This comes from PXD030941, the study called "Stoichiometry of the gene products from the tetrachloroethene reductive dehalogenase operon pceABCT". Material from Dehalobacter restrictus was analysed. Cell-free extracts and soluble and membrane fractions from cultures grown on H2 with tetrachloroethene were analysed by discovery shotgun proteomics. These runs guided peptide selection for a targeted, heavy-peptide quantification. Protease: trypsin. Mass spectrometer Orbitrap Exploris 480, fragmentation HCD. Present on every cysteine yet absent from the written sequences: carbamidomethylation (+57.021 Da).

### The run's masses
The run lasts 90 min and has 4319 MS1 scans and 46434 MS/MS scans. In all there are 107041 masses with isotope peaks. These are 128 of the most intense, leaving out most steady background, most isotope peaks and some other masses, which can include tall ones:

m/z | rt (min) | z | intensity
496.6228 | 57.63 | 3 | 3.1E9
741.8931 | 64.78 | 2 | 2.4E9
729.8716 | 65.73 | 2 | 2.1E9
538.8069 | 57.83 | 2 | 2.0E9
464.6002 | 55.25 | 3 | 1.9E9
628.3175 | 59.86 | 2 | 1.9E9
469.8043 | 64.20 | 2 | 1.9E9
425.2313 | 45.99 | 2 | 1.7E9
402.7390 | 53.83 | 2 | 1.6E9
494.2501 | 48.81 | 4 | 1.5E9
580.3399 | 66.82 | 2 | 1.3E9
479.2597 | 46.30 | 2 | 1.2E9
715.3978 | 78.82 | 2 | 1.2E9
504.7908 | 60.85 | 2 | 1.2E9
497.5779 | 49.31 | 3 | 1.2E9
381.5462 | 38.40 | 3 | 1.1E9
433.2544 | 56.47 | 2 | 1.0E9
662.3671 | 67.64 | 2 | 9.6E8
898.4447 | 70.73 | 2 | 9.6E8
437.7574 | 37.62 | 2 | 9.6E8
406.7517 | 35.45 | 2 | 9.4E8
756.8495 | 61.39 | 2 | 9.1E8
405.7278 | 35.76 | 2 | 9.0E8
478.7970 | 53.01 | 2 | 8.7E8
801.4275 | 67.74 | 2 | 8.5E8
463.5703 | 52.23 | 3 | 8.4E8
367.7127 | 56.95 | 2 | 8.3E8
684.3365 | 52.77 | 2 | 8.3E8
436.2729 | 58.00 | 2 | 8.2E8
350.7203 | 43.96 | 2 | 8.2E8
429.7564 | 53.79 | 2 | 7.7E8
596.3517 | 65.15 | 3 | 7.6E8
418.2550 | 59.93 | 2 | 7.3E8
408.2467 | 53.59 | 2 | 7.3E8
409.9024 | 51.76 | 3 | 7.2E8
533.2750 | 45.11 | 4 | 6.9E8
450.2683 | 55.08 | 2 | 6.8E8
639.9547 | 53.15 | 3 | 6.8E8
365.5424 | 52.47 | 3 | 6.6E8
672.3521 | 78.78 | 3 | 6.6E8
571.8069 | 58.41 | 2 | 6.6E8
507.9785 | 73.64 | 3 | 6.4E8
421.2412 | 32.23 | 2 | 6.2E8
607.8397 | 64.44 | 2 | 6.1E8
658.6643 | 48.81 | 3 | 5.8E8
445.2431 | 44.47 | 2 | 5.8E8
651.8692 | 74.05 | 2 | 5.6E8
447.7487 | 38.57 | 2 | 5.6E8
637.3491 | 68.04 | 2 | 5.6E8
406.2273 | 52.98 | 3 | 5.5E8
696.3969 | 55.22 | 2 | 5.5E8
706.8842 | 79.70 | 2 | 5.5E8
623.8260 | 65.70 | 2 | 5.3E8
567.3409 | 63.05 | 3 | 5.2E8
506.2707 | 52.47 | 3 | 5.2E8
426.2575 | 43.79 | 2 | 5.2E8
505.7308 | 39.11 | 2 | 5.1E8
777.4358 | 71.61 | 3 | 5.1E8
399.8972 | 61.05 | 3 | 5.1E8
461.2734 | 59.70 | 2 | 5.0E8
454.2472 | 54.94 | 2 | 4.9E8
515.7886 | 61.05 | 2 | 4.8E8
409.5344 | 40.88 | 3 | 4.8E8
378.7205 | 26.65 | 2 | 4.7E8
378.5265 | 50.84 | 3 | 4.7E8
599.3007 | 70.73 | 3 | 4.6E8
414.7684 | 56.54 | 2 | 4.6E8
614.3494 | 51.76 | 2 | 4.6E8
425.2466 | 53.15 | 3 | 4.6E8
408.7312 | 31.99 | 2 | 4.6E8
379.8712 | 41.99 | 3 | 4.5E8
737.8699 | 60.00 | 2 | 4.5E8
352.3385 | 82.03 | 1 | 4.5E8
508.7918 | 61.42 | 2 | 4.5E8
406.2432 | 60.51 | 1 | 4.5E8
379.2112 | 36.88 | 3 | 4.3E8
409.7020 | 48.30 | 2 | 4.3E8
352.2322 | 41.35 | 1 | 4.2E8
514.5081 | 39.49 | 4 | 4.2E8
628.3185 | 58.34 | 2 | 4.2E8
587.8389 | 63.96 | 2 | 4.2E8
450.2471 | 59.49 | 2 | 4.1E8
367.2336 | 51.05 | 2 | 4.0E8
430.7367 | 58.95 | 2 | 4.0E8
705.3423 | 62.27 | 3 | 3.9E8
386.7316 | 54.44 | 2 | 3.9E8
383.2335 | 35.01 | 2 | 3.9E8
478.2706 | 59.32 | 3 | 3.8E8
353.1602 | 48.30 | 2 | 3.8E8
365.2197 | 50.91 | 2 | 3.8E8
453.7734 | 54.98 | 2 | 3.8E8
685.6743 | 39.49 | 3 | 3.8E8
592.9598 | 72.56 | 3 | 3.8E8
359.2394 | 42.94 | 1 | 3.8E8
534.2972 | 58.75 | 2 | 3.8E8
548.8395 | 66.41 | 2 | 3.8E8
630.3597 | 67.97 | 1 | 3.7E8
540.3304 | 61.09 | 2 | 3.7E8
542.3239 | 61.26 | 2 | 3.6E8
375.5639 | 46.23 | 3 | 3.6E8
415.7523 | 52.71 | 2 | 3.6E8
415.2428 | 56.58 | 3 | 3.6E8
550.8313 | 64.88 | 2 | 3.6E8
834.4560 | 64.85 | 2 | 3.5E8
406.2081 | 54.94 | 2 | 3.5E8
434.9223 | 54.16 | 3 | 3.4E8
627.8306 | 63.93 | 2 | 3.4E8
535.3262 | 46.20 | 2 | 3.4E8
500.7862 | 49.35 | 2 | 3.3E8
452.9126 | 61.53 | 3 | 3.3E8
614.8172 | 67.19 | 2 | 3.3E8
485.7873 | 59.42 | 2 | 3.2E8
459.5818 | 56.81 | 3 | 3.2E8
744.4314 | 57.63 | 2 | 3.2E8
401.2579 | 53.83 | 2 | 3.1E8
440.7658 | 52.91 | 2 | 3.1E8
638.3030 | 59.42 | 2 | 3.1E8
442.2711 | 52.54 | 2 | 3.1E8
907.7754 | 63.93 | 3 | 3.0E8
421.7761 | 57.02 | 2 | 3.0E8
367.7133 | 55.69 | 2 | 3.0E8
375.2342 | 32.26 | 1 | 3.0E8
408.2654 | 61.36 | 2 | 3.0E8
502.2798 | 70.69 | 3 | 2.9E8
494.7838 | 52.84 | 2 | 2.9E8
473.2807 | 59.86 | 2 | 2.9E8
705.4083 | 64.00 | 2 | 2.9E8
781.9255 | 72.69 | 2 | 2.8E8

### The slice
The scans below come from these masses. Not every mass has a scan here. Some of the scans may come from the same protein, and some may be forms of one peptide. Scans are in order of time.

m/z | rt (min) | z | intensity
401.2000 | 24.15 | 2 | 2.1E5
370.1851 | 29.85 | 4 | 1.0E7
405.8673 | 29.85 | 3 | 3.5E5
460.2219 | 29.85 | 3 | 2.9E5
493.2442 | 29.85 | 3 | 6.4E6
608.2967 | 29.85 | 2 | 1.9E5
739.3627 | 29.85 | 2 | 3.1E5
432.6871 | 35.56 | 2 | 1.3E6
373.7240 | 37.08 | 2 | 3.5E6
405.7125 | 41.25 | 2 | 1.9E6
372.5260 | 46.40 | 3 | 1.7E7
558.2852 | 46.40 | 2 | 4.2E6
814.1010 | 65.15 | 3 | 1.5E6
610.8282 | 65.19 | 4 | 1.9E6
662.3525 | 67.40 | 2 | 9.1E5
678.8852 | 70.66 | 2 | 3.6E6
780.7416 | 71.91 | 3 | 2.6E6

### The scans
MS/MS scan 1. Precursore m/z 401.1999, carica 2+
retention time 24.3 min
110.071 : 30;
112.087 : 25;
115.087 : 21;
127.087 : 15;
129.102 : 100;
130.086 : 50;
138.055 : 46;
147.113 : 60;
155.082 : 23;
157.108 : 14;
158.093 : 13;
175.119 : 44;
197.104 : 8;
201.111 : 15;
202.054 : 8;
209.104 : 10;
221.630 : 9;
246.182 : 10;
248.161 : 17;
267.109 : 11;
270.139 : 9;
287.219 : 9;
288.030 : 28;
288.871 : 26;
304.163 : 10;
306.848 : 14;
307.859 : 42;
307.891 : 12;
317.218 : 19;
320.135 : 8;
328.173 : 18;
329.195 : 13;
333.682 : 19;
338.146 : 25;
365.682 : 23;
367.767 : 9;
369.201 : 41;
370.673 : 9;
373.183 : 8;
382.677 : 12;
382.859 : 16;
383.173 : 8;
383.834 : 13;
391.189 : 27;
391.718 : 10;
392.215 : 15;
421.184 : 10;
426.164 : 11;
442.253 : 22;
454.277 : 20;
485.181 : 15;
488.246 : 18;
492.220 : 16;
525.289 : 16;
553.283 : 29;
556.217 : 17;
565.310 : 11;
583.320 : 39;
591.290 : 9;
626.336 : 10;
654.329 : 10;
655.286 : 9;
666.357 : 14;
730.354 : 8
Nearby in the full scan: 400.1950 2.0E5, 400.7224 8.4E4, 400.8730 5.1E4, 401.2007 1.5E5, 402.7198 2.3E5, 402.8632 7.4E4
Assignment: AM[Oxidation]EHAVK
P(correct): 0.99
Also possible: n/a
Annotated peaks:
110.071	immonium H
129.102	y(1)-H2O
130.086	y(1)-NH3
147.113	y(1)
155.082	b(2)-CH4SO
246.182	y(2)
317.218	y(3)
320.135	int EHA-H2O
333.682	y(6)-CH4SO^2
338.146	int EHA
365.682	y(6)^2
369.201	prec-CH4SO^2
421.184	b(4)-CH4SO
454.277	y(4)
485.181	b(4)
492.220	b(5)-CH4SO
556.217	b(5)
565.310	y(5)-H2O
583.320	y(5)
591.290	b(6)-CH4SO
655.286	b(6)
666.357	y(6)-CH4SO
730.354	y(6)

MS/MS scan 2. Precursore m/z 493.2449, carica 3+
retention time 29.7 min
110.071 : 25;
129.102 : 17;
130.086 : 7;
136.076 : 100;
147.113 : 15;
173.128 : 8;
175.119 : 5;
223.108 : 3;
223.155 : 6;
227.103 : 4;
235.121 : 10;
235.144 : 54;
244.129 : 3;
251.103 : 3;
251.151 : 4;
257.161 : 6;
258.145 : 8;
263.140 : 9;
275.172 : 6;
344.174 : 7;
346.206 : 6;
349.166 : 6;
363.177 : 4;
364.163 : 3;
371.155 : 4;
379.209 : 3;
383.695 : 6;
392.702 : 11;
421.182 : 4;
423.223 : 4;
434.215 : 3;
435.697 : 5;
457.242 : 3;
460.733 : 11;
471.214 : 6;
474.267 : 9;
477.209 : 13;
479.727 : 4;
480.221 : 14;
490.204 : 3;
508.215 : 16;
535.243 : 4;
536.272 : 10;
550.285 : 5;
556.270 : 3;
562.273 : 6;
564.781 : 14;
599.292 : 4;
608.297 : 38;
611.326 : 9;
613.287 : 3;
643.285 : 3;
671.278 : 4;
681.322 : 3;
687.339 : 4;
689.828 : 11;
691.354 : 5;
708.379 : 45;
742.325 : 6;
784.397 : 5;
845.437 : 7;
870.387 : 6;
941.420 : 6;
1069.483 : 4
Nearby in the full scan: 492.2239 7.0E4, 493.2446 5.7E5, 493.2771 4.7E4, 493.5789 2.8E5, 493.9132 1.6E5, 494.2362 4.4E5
Assignment: VYSGPEHPHQAQK
P(correct): 0.99
Also possible: n/a
Annotated peaks:
110.071	immonium H
129.102	y(1)-H2O
130.086	y(1)-NH3
136.076	immonium Y
147.113	y(1)
223.108	int YS-CO
227.103	int PE
235.121	int HP
235.144	a(2)
251.103	int YS
257.161	y(2)-H2O
258.145	y(2)-NH3
263.140	b(2)
275.172	y(2)
346.206	y(3)
363.177	int PHQ
364.163	int PEH
371.155	int SGPE
421.182	int GPEH
423.223	y(7)^2
434.215	int PHQA
457.242	y(4)-NH3
474.267	y(4)
536.272	y(9)^2
556.270	y(10)-NH3^2
562.273	int PHQAQ
564.781	y(10)^2
599.292	y(11)-H2O^2
608.297	y(11)^2
611.326	y(5)
689.828	y(12)^2
691.354	y(6)-NH3
708.379	y(6)
845.437	y(7)

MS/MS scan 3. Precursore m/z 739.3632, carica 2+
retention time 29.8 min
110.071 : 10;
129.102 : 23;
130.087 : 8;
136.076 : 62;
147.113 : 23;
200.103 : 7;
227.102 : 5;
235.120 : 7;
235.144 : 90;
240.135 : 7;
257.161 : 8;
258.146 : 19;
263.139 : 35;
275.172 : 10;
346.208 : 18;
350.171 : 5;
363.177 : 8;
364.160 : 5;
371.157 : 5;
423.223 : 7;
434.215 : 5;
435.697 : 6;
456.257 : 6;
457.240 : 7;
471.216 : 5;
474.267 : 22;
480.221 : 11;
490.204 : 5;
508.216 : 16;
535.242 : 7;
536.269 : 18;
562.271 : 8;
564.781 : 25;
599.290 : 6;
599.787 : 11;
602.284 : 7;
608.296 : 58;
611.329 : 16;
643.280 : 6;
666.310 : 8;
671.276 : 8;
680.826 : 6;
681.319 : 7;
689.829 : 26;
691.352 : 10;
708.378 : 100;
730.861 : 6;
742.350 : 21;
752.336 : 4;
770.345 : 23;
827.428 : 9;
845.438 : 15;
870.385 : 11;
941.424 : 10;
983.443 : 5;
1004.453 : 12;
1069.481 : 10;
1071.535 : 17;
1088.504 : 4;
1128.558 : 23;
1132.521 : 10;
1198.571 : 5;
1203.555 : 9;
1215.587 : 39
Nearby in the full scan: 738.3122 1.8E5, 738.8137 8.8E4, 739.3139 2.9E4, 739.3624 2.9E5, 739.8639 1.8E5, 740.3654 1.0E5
The same neutral mass as scan 2, at another charge and at about the same time. The peaks in common include that scan's y(5), y(6), y(7), y(7)^2, y(9)^2, y(10)^2, y(11)^2 and y(12)^2.
Assignment: VYSGPEHPHQAQK
P(correct): 0.99
Also possible: n/a
Annotated peaks:
110.071	immonium H
129.102	y(1)-H2O
130.087	y(1)-NH3
136.076	immonium Y
147.113	y(1)
200.103	int QA
227.102	int PE
235.120	int HP
235.144	a(2)
257.161	y(2)-H2O
258.146	y(2)-NH3
263.139	b(2)
275.172	y(2)
346.208	y(3)
350.171	b(3)
363.177	int PHQ
364.160	int PEH
371.157	int SGPE
423.223	y(7)^2
434.215	int PHQA
456.257	y(4)-H2O
457.240	y(4)-NH3
474.267	y(4)
536.269	y(9)^2
562.271	int PHQAQ
564.781	y(10)^2
599.290	y(11)-H2O^2
599.787	y(11)-NH3^2
602.284	b(11)^2
608.296	y(11)^2
611.329	y(5)
666.310	b(12)^2
680.826	y(12)-H2O^2
681.319	y(12)-NH3^2
689.829	y(12)^2
691.352	y(6)-NH3
708.378	y(6)
742.350	a(7)
752.336	b(7)-H2O
770.345	b(7)
845.438	y(7)
1004.453	b(9)
1071.535	y(9)
1128.558	y(10)
1132.521	b(10)
1198.571	y(11)-NH3
1203.555	b(11)
1215.587	y(11)

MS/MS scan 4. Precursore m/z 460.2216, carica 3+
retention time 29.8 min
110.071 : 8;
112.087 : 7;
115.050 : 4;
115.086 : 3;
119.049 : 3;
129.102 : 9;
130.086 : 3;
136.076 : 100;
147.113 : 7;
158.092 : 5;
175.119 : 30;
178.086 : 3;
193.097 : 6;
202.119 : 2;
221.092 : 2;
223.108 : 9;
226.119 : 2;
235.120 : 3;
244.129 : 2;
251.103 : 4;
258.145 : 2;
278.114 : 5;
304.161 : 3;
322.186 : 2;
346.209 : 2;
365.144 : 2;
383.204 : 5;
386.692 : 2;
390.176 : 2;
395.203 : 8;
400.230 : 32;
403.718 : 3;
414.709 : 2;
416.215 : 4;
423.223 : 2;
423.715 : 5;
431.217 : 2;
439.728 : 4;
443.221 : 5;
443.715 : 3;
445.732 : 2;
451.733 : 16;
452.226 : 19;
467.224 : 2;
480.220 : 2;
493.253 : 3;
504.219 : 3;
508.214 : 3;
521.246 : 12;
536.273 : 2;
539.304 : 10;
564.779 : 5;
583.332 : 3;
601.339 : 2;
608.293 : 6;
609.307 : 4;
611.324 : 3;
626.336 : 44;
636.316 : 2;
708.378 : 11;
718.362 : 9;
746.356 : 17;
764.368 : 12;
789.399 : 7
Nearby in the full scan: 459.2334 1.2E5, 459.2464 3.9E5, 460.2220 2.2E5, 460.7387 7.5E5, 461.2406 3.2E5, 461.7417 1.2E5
Compared with scan 3, the neutral mass is about 99.07 Da lighter. The two peak together, so the shorter may have broken off the longer in the ion source. Shared peaks include that scan's y(1), y(3), y(5), y(6), y(7)^2, y(9)^2, y(10)^2 and y(11)^2. Shifted by that mass: that scan's b(3) to 251.103 (b(2) here).
Assignment: YSGPEHPHQAQK
P(correct): 0.98
Also possible: n/a
Annotated peaks:
110.071	immonium H
129.102	y(1)-H2O
130.086	y(1)-NH3
136.076	immonium Y
147.113	y(1)
223.108	a(2)
251.103	b(2)
258.145	y(2)-NH3
346.209	y(3)
414.709	y(7)-NH3^2
423.223	y(7)^2
536.273	y(9)^2
564.779	y(10)^2
608.293	y(11)^2
611.324	y(5)
708.378	y(6)

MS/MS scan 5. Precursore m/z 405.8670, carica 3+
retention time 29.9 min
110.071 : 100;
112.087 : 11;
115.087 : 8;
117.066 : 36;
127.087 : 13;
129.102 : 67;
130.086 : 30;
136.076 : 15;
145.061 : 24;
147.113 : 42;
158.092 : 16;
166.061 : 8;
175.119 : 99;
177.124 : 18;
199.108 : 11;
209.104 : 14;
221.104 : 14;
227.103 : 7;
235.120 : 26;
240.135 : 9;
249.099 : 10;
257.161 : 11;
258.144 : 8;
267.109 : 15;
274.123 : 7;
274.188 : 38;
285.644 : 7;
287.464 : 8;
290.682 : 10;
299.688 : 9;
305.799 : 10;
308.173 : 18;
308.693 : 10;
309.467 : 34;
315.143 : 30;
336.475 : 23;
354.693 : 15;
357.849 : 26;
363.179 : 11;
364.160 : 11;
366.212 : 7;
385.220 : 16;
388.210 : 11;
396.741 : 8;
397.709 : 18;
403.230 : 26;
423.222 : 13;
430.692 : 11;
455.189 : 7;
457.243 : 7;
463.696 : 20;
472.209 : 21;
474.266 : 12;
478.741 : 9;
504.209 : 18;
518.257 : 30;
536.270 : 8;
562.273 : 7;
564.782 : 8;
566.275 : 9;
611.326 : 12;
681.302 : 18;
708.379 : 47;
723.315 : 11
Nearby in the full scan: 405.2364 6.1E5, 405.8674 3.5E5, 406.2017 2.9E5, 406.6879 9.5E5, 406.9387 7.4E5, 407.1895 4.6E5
Against scan 4, this peptide measures about 163.06 Da lighter. The two peak together, so the shorter may have broken off the longer in the ion source. Recurring here: that scan's y(1), y(5), y(6), y(7)^2, y(9)^2 and y(10)^2.
Assignment: SGPEHPHQAQK
P(correct): 0.99
Also possible: n/a
Annotated peaks:
110.071	immonium H
117.066	a(2)
129.102	y(1)-H2O
130.086	y(1)-NH3
145.061	b(2)
147.113	y(1)
257.161	y(2)-H2O
258.144	y(2)-NH3
354.693	y(6)^2
357.849	y(9)^3
363.179	int PHQ
364.160	int PEH
423.222	y(7)^2
457.243	y(4)-NH3
474.266	y(4)
478.741	y(8)-H2O^2
536.270	y(9)^2
562.273	int PHQAQ
564.782	y(10)^2
611.326	y(5)
708.379	y(6)

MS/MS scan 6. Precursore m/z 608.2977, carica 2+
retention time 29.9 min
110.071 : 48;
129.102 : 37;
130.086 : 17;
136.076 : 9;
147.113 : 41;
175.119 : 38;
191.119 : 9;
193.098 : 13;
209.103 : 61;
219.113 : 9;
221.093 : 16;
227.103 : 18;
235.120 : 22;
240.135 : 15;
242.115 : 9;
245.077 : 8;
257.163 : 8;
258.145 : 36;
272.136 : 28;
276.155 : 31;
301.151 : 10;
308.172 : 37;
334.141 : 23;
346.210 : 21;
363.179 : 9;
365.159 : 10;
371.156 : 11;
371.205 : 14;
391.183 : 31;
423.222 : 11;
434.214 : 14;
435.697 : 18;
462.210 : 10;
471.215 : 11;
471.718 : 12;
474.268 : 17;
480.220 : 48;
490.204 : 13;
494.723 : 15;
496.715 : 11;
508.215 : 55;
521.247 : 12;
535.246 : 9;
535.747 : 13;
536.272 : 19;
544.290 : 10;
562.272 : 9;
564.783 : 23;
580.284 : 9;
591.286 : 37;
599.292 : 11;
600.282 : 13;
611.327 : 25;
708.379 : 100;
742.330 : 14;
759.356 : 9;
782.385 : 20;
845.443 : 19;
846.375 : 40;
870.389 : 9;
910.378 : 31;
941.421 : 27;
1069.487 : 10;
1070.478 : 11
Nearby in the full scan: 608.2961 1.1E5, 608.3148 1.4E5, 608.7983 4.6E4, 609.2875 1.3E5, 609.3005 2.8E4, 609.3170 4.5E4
Same neutral mass as scan 5, at another charge and at about the same time. Shared peaks include that scan's y(1), y(4), y(5), y(6), y(7)^2, y(9)^2 and y(10)^2.
Assignment: SGPEHPHQAQK
P(correct): 0.99
Also possible: n/a
Annotated peaks:
110.071	immonium H
129.102	y(1)-H2O
130.086	y(1)-NH3
147.113	y(1)
227.103	int PE
235.120	int HP
242.115	b(3)
257.163	y(2)-H2O
258.145	y(2)-NH3
346.210	y(3)
363.179	int PHQ
371.156	b(4)
423.222	y(7)^2
434.214	int PHQA
435.697	b(8)^2
462.210	b(9)-H2O^2
471.215	b(9)^2
471.718	b(9)^2 iso1
474.268	y(4)
480.220	a(5)
490.204	b(5)-H2O
508.215	b(5)
535.246	b(10)^2
536.272	y(9)^2
562.272	int PHQAQ
564.783	y(10)^2
599.292	prec-H2O^2
611.327	y(5)
708.379	y(6)
742.330	b(7)
845.443	y(7)
870.389	b(8)
941.421	b(9)
1069.487	b(10)

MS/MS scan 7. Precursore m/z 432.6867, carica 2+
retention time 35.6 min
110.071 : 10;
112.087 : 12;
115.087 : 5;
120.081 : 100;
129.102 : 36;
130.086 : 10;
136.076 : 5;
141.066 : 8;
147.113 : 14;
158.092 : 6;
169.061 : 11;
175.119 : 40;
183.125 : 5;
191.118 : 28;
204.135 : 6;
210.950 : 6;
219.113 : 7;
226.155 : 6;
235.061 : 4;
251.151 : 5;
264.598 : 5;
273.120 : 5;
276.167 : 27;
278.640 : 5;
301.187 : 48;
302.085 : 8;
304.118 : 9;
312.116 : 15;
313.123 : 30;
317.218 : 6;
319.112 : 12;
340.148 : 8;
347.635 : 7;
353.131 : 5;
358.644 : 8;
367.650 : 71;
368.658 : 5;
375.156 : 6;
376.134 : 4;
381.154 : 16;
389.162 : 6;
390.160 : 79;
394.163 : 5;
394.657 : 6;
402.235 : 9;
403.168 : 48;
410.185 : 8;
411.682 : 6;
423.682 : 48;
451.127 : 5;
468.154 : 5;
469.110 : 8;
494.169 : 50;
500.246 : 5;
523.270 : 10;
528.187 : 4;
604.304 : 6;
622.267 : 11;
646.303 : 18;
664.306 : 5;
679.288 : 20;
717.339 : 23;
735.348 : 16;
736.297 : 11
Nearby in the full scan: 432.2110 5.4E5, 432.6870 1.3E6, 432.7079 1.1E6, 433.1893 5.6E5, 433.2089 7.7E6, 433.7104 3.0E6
Assignment: no confident match

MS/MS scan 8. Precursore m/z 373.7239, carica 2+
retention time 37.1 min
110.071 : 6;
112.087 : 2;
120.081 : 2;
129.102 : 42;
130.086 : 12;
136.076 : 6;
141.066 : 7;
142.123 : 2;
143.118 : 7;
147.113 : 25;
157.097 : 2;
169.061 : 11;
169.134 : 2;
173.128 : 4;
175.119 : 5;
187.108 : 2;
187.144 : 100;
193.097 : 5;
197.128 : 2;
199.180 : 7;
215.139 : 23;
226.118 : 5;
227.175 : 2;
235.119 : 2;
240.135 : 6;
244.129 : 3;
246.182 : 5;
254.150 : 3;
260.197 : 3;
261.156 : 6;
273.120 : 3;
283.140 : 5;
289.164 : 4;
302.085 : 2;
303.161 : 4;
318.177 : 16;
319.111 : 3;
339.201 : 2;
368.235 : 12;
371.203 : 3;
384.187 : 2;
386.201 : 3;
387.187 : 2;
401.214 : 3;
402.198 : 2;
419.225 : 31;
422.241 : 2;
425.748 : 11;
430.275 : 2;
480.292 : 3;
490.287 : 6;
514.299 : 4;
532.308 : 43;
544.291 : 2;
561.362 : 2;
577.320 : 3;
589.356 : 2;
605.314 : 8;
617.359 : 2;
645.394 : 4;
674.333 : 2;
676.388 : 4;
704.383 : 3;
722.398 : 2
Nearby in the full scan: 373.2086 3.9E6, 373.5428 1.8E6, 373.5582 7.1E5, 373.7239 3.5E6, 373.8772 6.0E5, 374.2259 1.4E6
Assignment: TLITGNK
P(correct): 0.98
Also possible: n/a
Annotated peaks:
129.102	y(1)-H2O
130.086	y(1)-NH3
147.113	y(1)
187.144	a(2)
197.128	b(2)-H2O
199.180	int LI-CO
215.139	b(2)
227.175	int LI
244.129	y(2)-NH3
261.156	y(2)
273.120	int TGN
318.177	y(3)
386.201	int ITGN
401.214	y(4)-H2O
402.198	y(4)-NH3
419.225	y(4)
514.299	y(5)-H2O
532.308	y(5)
645.394	y(6)

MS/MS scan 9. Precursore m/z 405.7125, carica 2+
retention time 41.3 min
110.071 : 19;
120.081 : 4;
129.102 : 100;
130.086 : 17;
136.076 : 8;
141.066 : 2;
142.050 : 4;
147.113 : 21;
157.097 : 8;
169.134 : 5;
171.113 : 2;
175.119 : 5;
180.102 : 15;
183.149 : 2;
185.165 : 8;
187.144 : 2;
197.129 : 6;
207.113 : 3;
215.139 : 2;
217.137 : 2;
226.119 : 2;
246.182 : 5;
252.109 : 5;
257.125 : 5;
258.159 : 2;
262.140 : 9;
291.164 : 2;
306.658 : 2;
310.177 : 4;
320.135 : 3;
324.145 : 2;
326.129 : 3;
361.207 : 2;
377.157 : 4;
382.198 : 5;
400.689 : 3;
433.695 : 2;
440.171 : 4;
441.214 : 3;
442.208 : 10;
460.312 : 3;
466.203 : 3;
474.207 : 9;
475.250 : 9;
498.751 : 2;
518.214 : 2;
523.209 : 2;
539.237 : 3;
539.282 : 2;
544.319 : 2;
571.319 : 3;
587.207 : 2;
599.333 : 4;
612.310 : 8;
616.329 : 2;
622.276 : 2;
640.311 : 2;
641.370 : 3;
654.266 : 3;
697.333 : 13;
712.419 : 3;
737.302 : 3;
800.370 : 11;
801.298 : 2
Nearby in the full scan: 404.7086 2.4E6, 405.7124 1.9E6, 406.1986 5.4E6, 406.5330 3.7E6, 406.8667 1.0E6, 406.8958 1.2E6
Assignment: LGAQMYK
P(correct): 0.80
Also possible: n/a
Annotated peaks:
129.102	y(1)-H2O
130.086	y(1)-NH3
136.076	immonium Y
147.113	y(1)
171.113	b(2)
310.177	y(2)
441.214	y(3)
640.311	y(5)
697.333	y(6)
Probably co-isolated: GVIM[Oxidation]GMHNVDK/3 at m/z 406.20, with b(2) 157.097, y(2) 262.140, y(3) 361.207, y(4) 475.250, y(5) 612.310, y(7) 800.370

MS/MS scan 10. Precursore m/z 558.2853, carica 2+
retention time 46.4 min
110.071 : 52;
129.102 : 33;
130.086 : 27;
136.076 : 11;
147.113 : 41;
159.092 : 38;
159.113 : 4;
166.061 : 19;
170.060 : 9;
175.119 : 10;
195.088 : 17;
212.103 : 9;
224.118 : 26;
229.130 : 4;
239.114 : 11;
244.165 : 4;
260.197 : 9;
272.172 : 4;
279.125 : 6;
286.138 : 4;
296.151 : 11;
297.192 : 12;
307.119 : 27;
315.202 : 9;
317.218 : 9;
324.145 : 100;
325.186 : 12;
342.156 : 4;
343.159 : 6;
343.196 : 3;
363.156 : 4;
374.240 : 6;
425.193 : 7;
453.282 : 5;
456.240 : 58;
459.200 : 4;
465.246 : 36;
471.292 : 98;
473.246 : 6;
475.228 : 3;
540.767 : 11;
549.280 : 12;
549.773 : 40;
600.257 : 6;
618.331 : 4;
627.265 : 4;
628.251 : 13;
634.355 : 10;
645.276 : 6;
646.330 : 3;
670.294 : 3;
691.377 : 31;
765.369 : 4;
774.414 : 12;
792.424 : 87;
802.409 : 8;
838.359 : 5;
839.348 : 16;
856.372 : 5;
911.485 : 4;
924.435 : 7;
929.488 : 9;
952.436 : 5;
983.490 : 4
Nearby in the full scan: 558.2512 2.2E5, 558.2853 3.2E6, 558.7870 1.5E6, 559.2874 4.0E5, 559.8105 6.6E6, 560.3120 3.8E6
Assignment: WHTGYPGGLK
P(correct): 0.99
Also possible: n/a
Annotated peaks:
110.071	immonium H
129.102	y(1)-H2O
130.086	y(1)-NH3
136.076	immonium Y
147.113	y(1)
159.092	immonium W
212.103	int PGG
239.114	int HT
260.197	y(2)
296.151	a(2)
317.218	y(3)
324.145	b(2)
325.186	int PGGL
374.240	y(4)
425.193	b(3)
456.240	y(9)-H2O^2
459.200	int HTGY
465.246	y(9)^2
471.292	y(5)
549.280	prec-H2O^2
549.773	prec-NH3^2
627.265	b(5)-H2O
634.355	y(6)
645.276	b(5)
691.377	y(7)
774.414	y(8)-H2O
792.424	y(8)
838.359	b(8)-H2O
856.372	b(8)
929.488	y(9)

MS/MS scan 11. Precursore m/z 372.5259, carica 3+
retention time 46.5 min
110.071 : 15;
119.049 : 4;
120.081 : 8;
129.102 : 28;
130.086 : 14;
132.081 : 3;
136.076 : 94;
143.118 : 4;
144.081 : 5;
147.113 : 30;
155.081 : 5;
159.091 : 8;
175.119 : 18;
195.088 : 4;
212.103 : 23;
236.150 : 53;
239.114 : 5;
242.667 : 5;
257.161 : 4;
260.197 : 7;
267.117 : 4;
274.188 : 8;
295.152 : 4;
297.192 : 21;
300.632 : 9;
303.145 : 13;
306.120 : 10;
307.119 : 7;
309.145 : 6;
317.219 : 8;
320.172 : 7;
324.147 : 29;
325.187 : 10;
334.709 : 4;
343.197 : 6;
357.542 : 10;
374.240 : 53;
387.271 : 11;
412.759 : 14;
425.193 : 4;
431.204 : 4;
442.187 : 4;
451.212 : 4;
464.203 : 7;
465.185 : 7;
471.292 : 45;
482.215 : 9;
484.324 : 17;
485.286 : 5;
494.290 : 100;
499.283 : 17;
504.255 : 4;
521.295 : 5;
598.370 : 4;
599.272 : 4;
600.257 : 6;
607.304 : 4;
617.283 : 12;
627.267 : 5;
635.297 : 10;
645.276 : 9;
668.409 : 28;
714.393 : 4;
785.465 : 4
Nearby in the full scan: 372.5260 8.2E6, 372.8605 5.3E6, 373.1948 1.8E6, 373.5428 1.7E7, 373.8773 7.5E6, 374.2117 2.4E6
Same neutral mass as scan 10, in a different charge state and at about the same time. Recurring here: scan 10's b(2), b(3), b(5), y(1), y(2), y(3), y(4) and y(5).
Assignment: WHTGYPGGLK
P(correct): 0.99
Also possible: n/a
Annotated peaks:
110.071	immonium H
129.102	y(1)-H2O
130.086	y(1)-NH3
136.076	immonium Y
147.113	y(1)
155.081	int PG
159.091	immonium W
212.103	int PGG
236.150	y(5)^2
239.114	int HT
260.197	y(2)
317.219	y(3)
324.147	b(2)
325.187	int PGGL
374.240	y(4)
425.193	b(3)
464.203	b(4)-H2O
471.292	y(5)
482.215	b(4)
617.283	a(5)
627.267	b(5)-H2O
645.276	b(5)

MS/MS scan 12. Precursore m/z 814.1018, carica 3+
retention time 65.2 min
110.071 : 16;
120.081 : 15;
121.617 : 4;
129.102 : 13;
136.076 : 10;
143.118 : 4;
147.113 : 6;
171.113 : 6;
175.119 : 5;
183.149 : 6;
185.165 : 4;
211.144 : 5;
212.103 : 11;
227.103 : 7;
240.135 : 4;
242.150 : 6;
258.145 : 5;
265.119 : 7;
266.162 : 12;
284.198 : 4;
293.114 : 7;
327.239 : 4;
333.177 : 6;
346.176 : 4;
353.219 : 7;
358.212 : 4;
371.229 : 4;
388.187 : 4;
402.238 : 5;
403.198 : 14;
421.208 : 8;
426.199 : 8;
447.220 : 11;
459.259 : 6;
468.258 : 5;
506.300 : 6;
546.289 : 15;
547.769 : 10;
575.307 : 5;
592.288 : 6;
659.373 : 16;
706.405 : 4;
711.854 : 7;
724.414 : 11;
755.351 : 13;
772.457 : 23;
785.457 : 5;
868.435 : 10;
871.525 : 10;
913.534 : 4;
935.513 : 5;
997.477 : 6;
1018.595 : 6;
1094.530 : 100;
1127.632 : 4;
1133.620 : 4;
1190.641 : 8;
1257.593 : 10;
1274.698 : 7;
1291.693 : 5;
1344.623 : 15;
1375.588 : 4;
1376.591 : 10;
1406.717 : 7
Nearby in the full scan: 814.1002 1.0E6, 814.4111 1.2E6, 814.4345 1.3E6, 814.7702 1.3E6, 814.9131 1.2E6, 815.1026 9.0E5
Assignment: HKPIFTPNVDTGDFVIIVNADK
P(correct): 0.99
Also possible: n/a
Annotated peaks:
110.071	immonium H
120.081	immonium F
129.102	y(1)-H2O
147.113	y(1)
266.162	b(2)
333.177	y(3)
346.176	int FTP
358.212	int PIF
426.199	int PNVD
447.220	y(4)
459.259	int PIFT
468.258	b(8)^2
546.289	y(5)
575.307	b(10)^2
659.373	y(6)
706.405	b(6)-H2O
711.854	b(13)^2
724.414	b(6)
772.457	y(7)
871.525	y(8)
935.513	b(8)
1018.595	y(9)
1133.620	y(10)
1190.641	y(11)
1291.693	y(12)
1406.717	y(13)
Probably co-isolated: LGISYPEIYAMQSR/2 at m/z 814.41, with b(2) 171.113, y(1) 175.119, b(3) 284.198, b(4) 371.229, y(5) 592.288, y(6) 755.351, y(7) 868.435, y(8) 997.477, y(9) 1094.530, y(10) 1257.593, y(11) 1344.623

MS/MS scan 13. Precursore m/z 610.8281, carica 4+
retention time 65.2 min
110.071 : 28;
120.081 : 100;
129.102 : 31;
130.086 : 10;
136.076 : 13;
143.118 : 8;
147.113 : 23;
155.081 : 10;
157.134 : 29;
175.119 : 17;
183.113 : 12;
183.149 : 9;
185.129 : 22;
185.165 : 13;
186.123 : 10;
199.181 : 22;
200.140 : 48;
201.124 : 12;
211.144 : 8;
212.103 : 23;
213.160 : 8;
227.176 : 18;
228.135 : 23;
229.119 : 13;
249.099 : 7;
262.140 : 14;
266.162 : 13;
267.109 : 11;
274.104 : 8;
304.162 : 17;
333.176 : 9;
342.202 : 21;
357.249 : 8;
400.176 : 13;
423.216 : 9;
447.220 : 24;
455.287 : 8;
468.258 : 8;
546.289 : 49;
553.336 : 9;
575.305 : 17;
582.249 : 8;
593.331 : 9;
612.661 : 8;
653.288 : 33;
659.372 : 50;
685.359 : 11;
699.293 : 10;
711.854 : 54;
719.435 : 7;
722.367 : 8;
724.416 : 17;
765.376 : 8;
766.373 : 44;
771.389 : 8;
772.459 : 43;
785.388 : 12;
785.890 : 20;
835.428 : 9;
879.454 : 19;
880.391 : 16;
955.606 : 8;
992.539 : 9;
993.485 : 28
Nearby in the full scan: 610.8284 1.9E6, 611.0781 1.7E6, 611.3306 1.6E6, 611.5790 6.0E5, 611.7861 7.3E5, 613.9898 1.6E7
Same neutral mass as scan 12, in a different charge state and at about the same time. The peaks in common include scan 12's b(10)^2, b(13)^2, y(1), y(3), y(4), y(5), y(6) and y(7).
Assignment: HKPIFTPNVDTGDFVIIVNADK
P(correct): 0.99
Also possible: n/a
Annotated peaks:
110.071	immonium H
120.081	immonium F
129.102	y(1)-H2O
130.086	y(1)-NH3
147.113	y(1)
262.140	y(2)
266.162	b(2)
274.104	int DTG
333.176	y(3)
447.220	y(4)
468.258	b(8)^2
546.289	y(5)
575.305	b(10)^2
659.372	y(6)
711.854	b(13)^2
724.416	b(6)
772.459	y(7)
785.388	b(14)^2
785.890	b(14)^2 iso1

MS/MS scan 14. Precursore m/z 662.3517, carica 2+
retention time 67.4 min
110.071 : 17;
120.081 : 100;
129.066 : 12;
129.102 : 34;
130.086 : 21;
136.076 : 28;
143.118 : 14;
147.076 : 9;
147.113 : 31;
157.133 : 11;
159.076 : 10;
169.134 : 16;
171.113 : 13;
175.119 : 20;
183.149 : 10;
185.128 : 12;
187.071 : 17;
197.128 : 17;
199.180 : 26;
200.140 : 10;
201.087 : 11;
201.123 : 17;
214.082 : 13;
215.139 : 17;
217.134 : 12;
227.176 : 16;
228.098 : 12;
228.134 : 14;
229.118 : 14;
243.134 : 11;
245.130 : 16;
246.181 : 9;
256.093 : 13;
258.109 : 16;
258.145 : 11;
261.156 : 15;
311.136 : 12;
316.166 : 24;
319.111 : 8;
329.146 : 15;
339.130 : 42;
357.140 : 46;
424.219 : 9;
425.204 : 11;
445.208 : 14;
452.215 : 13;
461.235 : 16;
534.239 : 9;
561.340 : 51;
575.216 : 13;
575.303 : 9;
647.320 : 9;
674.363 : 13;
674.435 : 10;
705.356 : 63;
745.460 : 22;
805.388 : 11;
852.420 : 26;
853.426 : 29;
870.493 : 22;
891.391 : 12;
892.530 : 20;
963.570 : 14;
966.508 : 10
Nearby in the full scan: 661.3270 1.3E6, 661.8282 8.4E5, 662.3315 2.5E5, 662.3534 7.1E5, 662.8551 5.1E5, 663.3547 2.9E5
Assignment: SSGEAFALPAFVK
P(correct): 0.98
Also possible: n/a
Annotated peaks:
120.081	immonium F
129.102	y(1)-H2O
130.086	y(1)-NH3
147.076	a(2)
147.113	y(1)
214.082	b(3)-H2O
246.181	y(2)
258.109	int GEA
316.166	int PAF
561.340	y(5)
745.460	y(7)
892.530	y(8)
963.570	y(9)

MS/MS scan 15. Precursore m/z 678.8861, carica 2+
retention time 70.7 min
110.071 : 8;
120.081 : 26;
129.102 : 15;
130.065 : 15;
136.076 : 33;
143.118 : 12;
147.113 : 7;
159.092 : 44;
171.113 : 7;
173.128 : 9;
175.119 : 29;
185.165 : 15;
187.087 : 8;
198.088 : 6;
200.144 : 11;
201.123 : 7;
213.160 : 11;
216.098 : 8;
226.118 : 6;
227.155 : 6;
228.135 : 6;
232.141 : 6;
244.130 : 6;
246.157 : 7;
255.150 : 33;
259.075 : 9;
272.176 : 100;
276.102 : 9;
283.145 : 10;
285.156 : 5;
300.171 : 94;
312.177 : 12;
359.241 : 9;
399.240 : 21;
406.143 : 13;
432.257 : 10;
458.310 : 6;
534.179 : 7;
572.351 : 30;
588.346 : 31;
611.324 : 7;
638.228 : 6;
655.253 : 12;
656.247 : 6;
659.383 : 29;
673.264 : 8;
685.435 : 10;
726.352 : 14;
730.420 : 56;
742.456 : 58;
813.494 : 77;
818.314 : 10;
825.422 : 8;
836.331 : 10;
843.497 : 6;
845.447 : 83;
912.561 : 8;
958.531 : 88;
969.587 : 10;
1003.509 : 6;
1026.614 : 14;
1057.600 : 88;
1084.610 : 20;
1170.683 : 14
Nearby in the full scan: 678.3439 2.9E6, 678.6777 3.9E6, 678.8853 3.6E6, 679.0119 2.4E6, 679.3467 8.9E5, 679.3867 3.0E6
Assignment: WLVIDAAGVSLGR
P(correct): 0.99
Also possible: n/a
Annotated peaks:
143.118	int LG-CO
159.092	immonium W
171.113	int LG
173.128	int SL-CO
175.119	y(1)
185.165	int LV-CO
201.123	int SL
213.160	int LV
226.118	int GVS-H2O
228.135	int AGV
232.141	y(2)
244.130	int GVS
272.176	a(2)
300.171	b(2)
399.240	b(3)
432.257	y(4)
588.346	y(6)
659.383	y(7)
730.420	y(8)
845.447	y(9)
958.531	y(10)
1057.600	y(11)
1170.683	y(12)

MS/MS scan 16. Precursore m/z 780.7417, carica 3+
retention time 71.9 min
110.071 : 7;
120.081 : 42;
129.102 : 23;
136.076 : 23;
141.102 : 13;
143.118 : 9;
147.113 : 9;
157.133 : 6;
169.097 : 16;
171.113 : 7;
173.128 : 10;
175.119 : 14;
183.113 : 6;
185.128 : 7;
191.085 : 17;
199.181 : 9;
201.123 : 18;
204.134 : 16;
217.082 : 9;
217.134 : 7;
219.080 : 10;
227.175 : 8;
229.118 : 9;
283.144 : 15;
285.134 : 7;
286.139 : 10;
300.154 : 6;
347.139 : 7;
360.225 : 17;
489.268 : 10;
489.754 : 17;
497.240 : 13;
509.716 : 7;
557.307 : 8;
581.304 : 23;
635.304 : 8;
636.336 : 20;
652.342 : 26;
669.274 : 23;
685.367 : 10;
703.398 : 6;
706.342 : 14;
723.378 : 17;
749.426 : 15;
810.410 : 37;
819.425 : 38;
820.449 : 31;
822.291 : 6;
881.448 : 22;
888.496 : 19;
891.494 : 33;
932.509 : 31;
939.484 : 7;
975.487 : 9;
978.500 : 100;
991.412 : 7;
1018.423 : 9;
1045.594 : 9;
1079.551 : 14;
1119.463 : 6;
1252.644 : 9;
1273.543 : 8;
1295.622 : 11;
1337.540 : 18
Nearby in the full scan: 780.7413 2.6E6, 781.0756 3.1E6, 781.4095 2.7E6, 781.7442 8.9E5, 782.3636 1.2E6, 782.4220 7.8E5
Assignment: DKYDLALILSETPASAAGTFTR
P(correct): 0.99
Also possible: n/a
Annotated peaks:
120.081	immonium F
136.076	immonium Y
141.102	int PA-CO
157.133	int LA-CO
169.097	int PA
173.128	int LS-CO
175.119	y(1)
183.113	int LS-H2O
185.128	int LA
199.181	int LI-CO
201.123	int LS
217.082	int SE
227.175	int LI
229.118	int DL
300.154	int DLA
489.754	y(10)^2
581.304	y(5)
635.304	b(5)
652.342	y(6)
706.342	b(6)
723.378	y(7)
810.410	y(8)
819.425	b(7)
881.448	y(9)
932.509	b(8)
978.500	y(10)
1045.594	b(9)
1079.551	y(11)
1295.622	y(13)

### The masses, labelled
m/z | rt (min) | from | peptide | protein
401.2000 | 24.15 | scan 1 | AM[Oxidation]EHAVK | rplM
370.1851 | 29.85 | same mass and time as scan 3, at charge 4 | VYSGPEHPHQAQK | rplM
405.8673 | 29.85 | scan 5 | SGPEHPHQAQK | rplM
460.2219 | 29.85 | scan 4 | YSGPEHPHQAQK | rplM
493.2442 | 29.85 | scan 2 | VYSGPEHPHQAQK | rplM
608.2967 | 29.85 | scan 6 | SGPEHPHQAQK | rplM
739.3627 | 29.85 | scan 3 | VYSGPEHPHQAQK | rplM
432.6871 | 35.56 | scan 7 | not assigned | -
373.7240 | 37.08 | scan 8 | TLITGNK | rplM
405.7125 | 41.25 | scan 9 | LGAQMYK (uncertain) | rplM, if the peptide is right
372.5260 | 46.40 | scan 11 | WHTGYPGGLK | rplM
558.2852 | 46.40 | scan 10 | WHTGYPGGLK | rplM
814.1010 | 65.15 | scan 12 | HKPIFTPNVDTGDFVIIVNADK | rplM
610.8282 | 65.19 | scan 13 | HKPIFTPNVDTGDFVIIVNADK | rplM
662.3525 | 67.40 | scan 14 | SSGEAFALPAFVK | Patatin-like phospholipase family protein (A0A857DIN6)
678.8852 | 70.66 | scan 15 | WLVIDAAGVSLGR | rplM
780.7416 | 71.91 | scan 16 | DKYDLALILSETPASAAGTFTR | argJ

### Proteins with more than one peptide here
- Scans 1, 2, 3, 4, 5, 6, 8, 10, 11, 12, 13 and 15: 8 peptides of Large ribosomal subunit protein uL13 (rplM, A0A857DFT7). These scans cover residues 16-28, 41-69, 77-86, 101-107 and 125-137 of its 144 residues. Scan 9 may belong here too.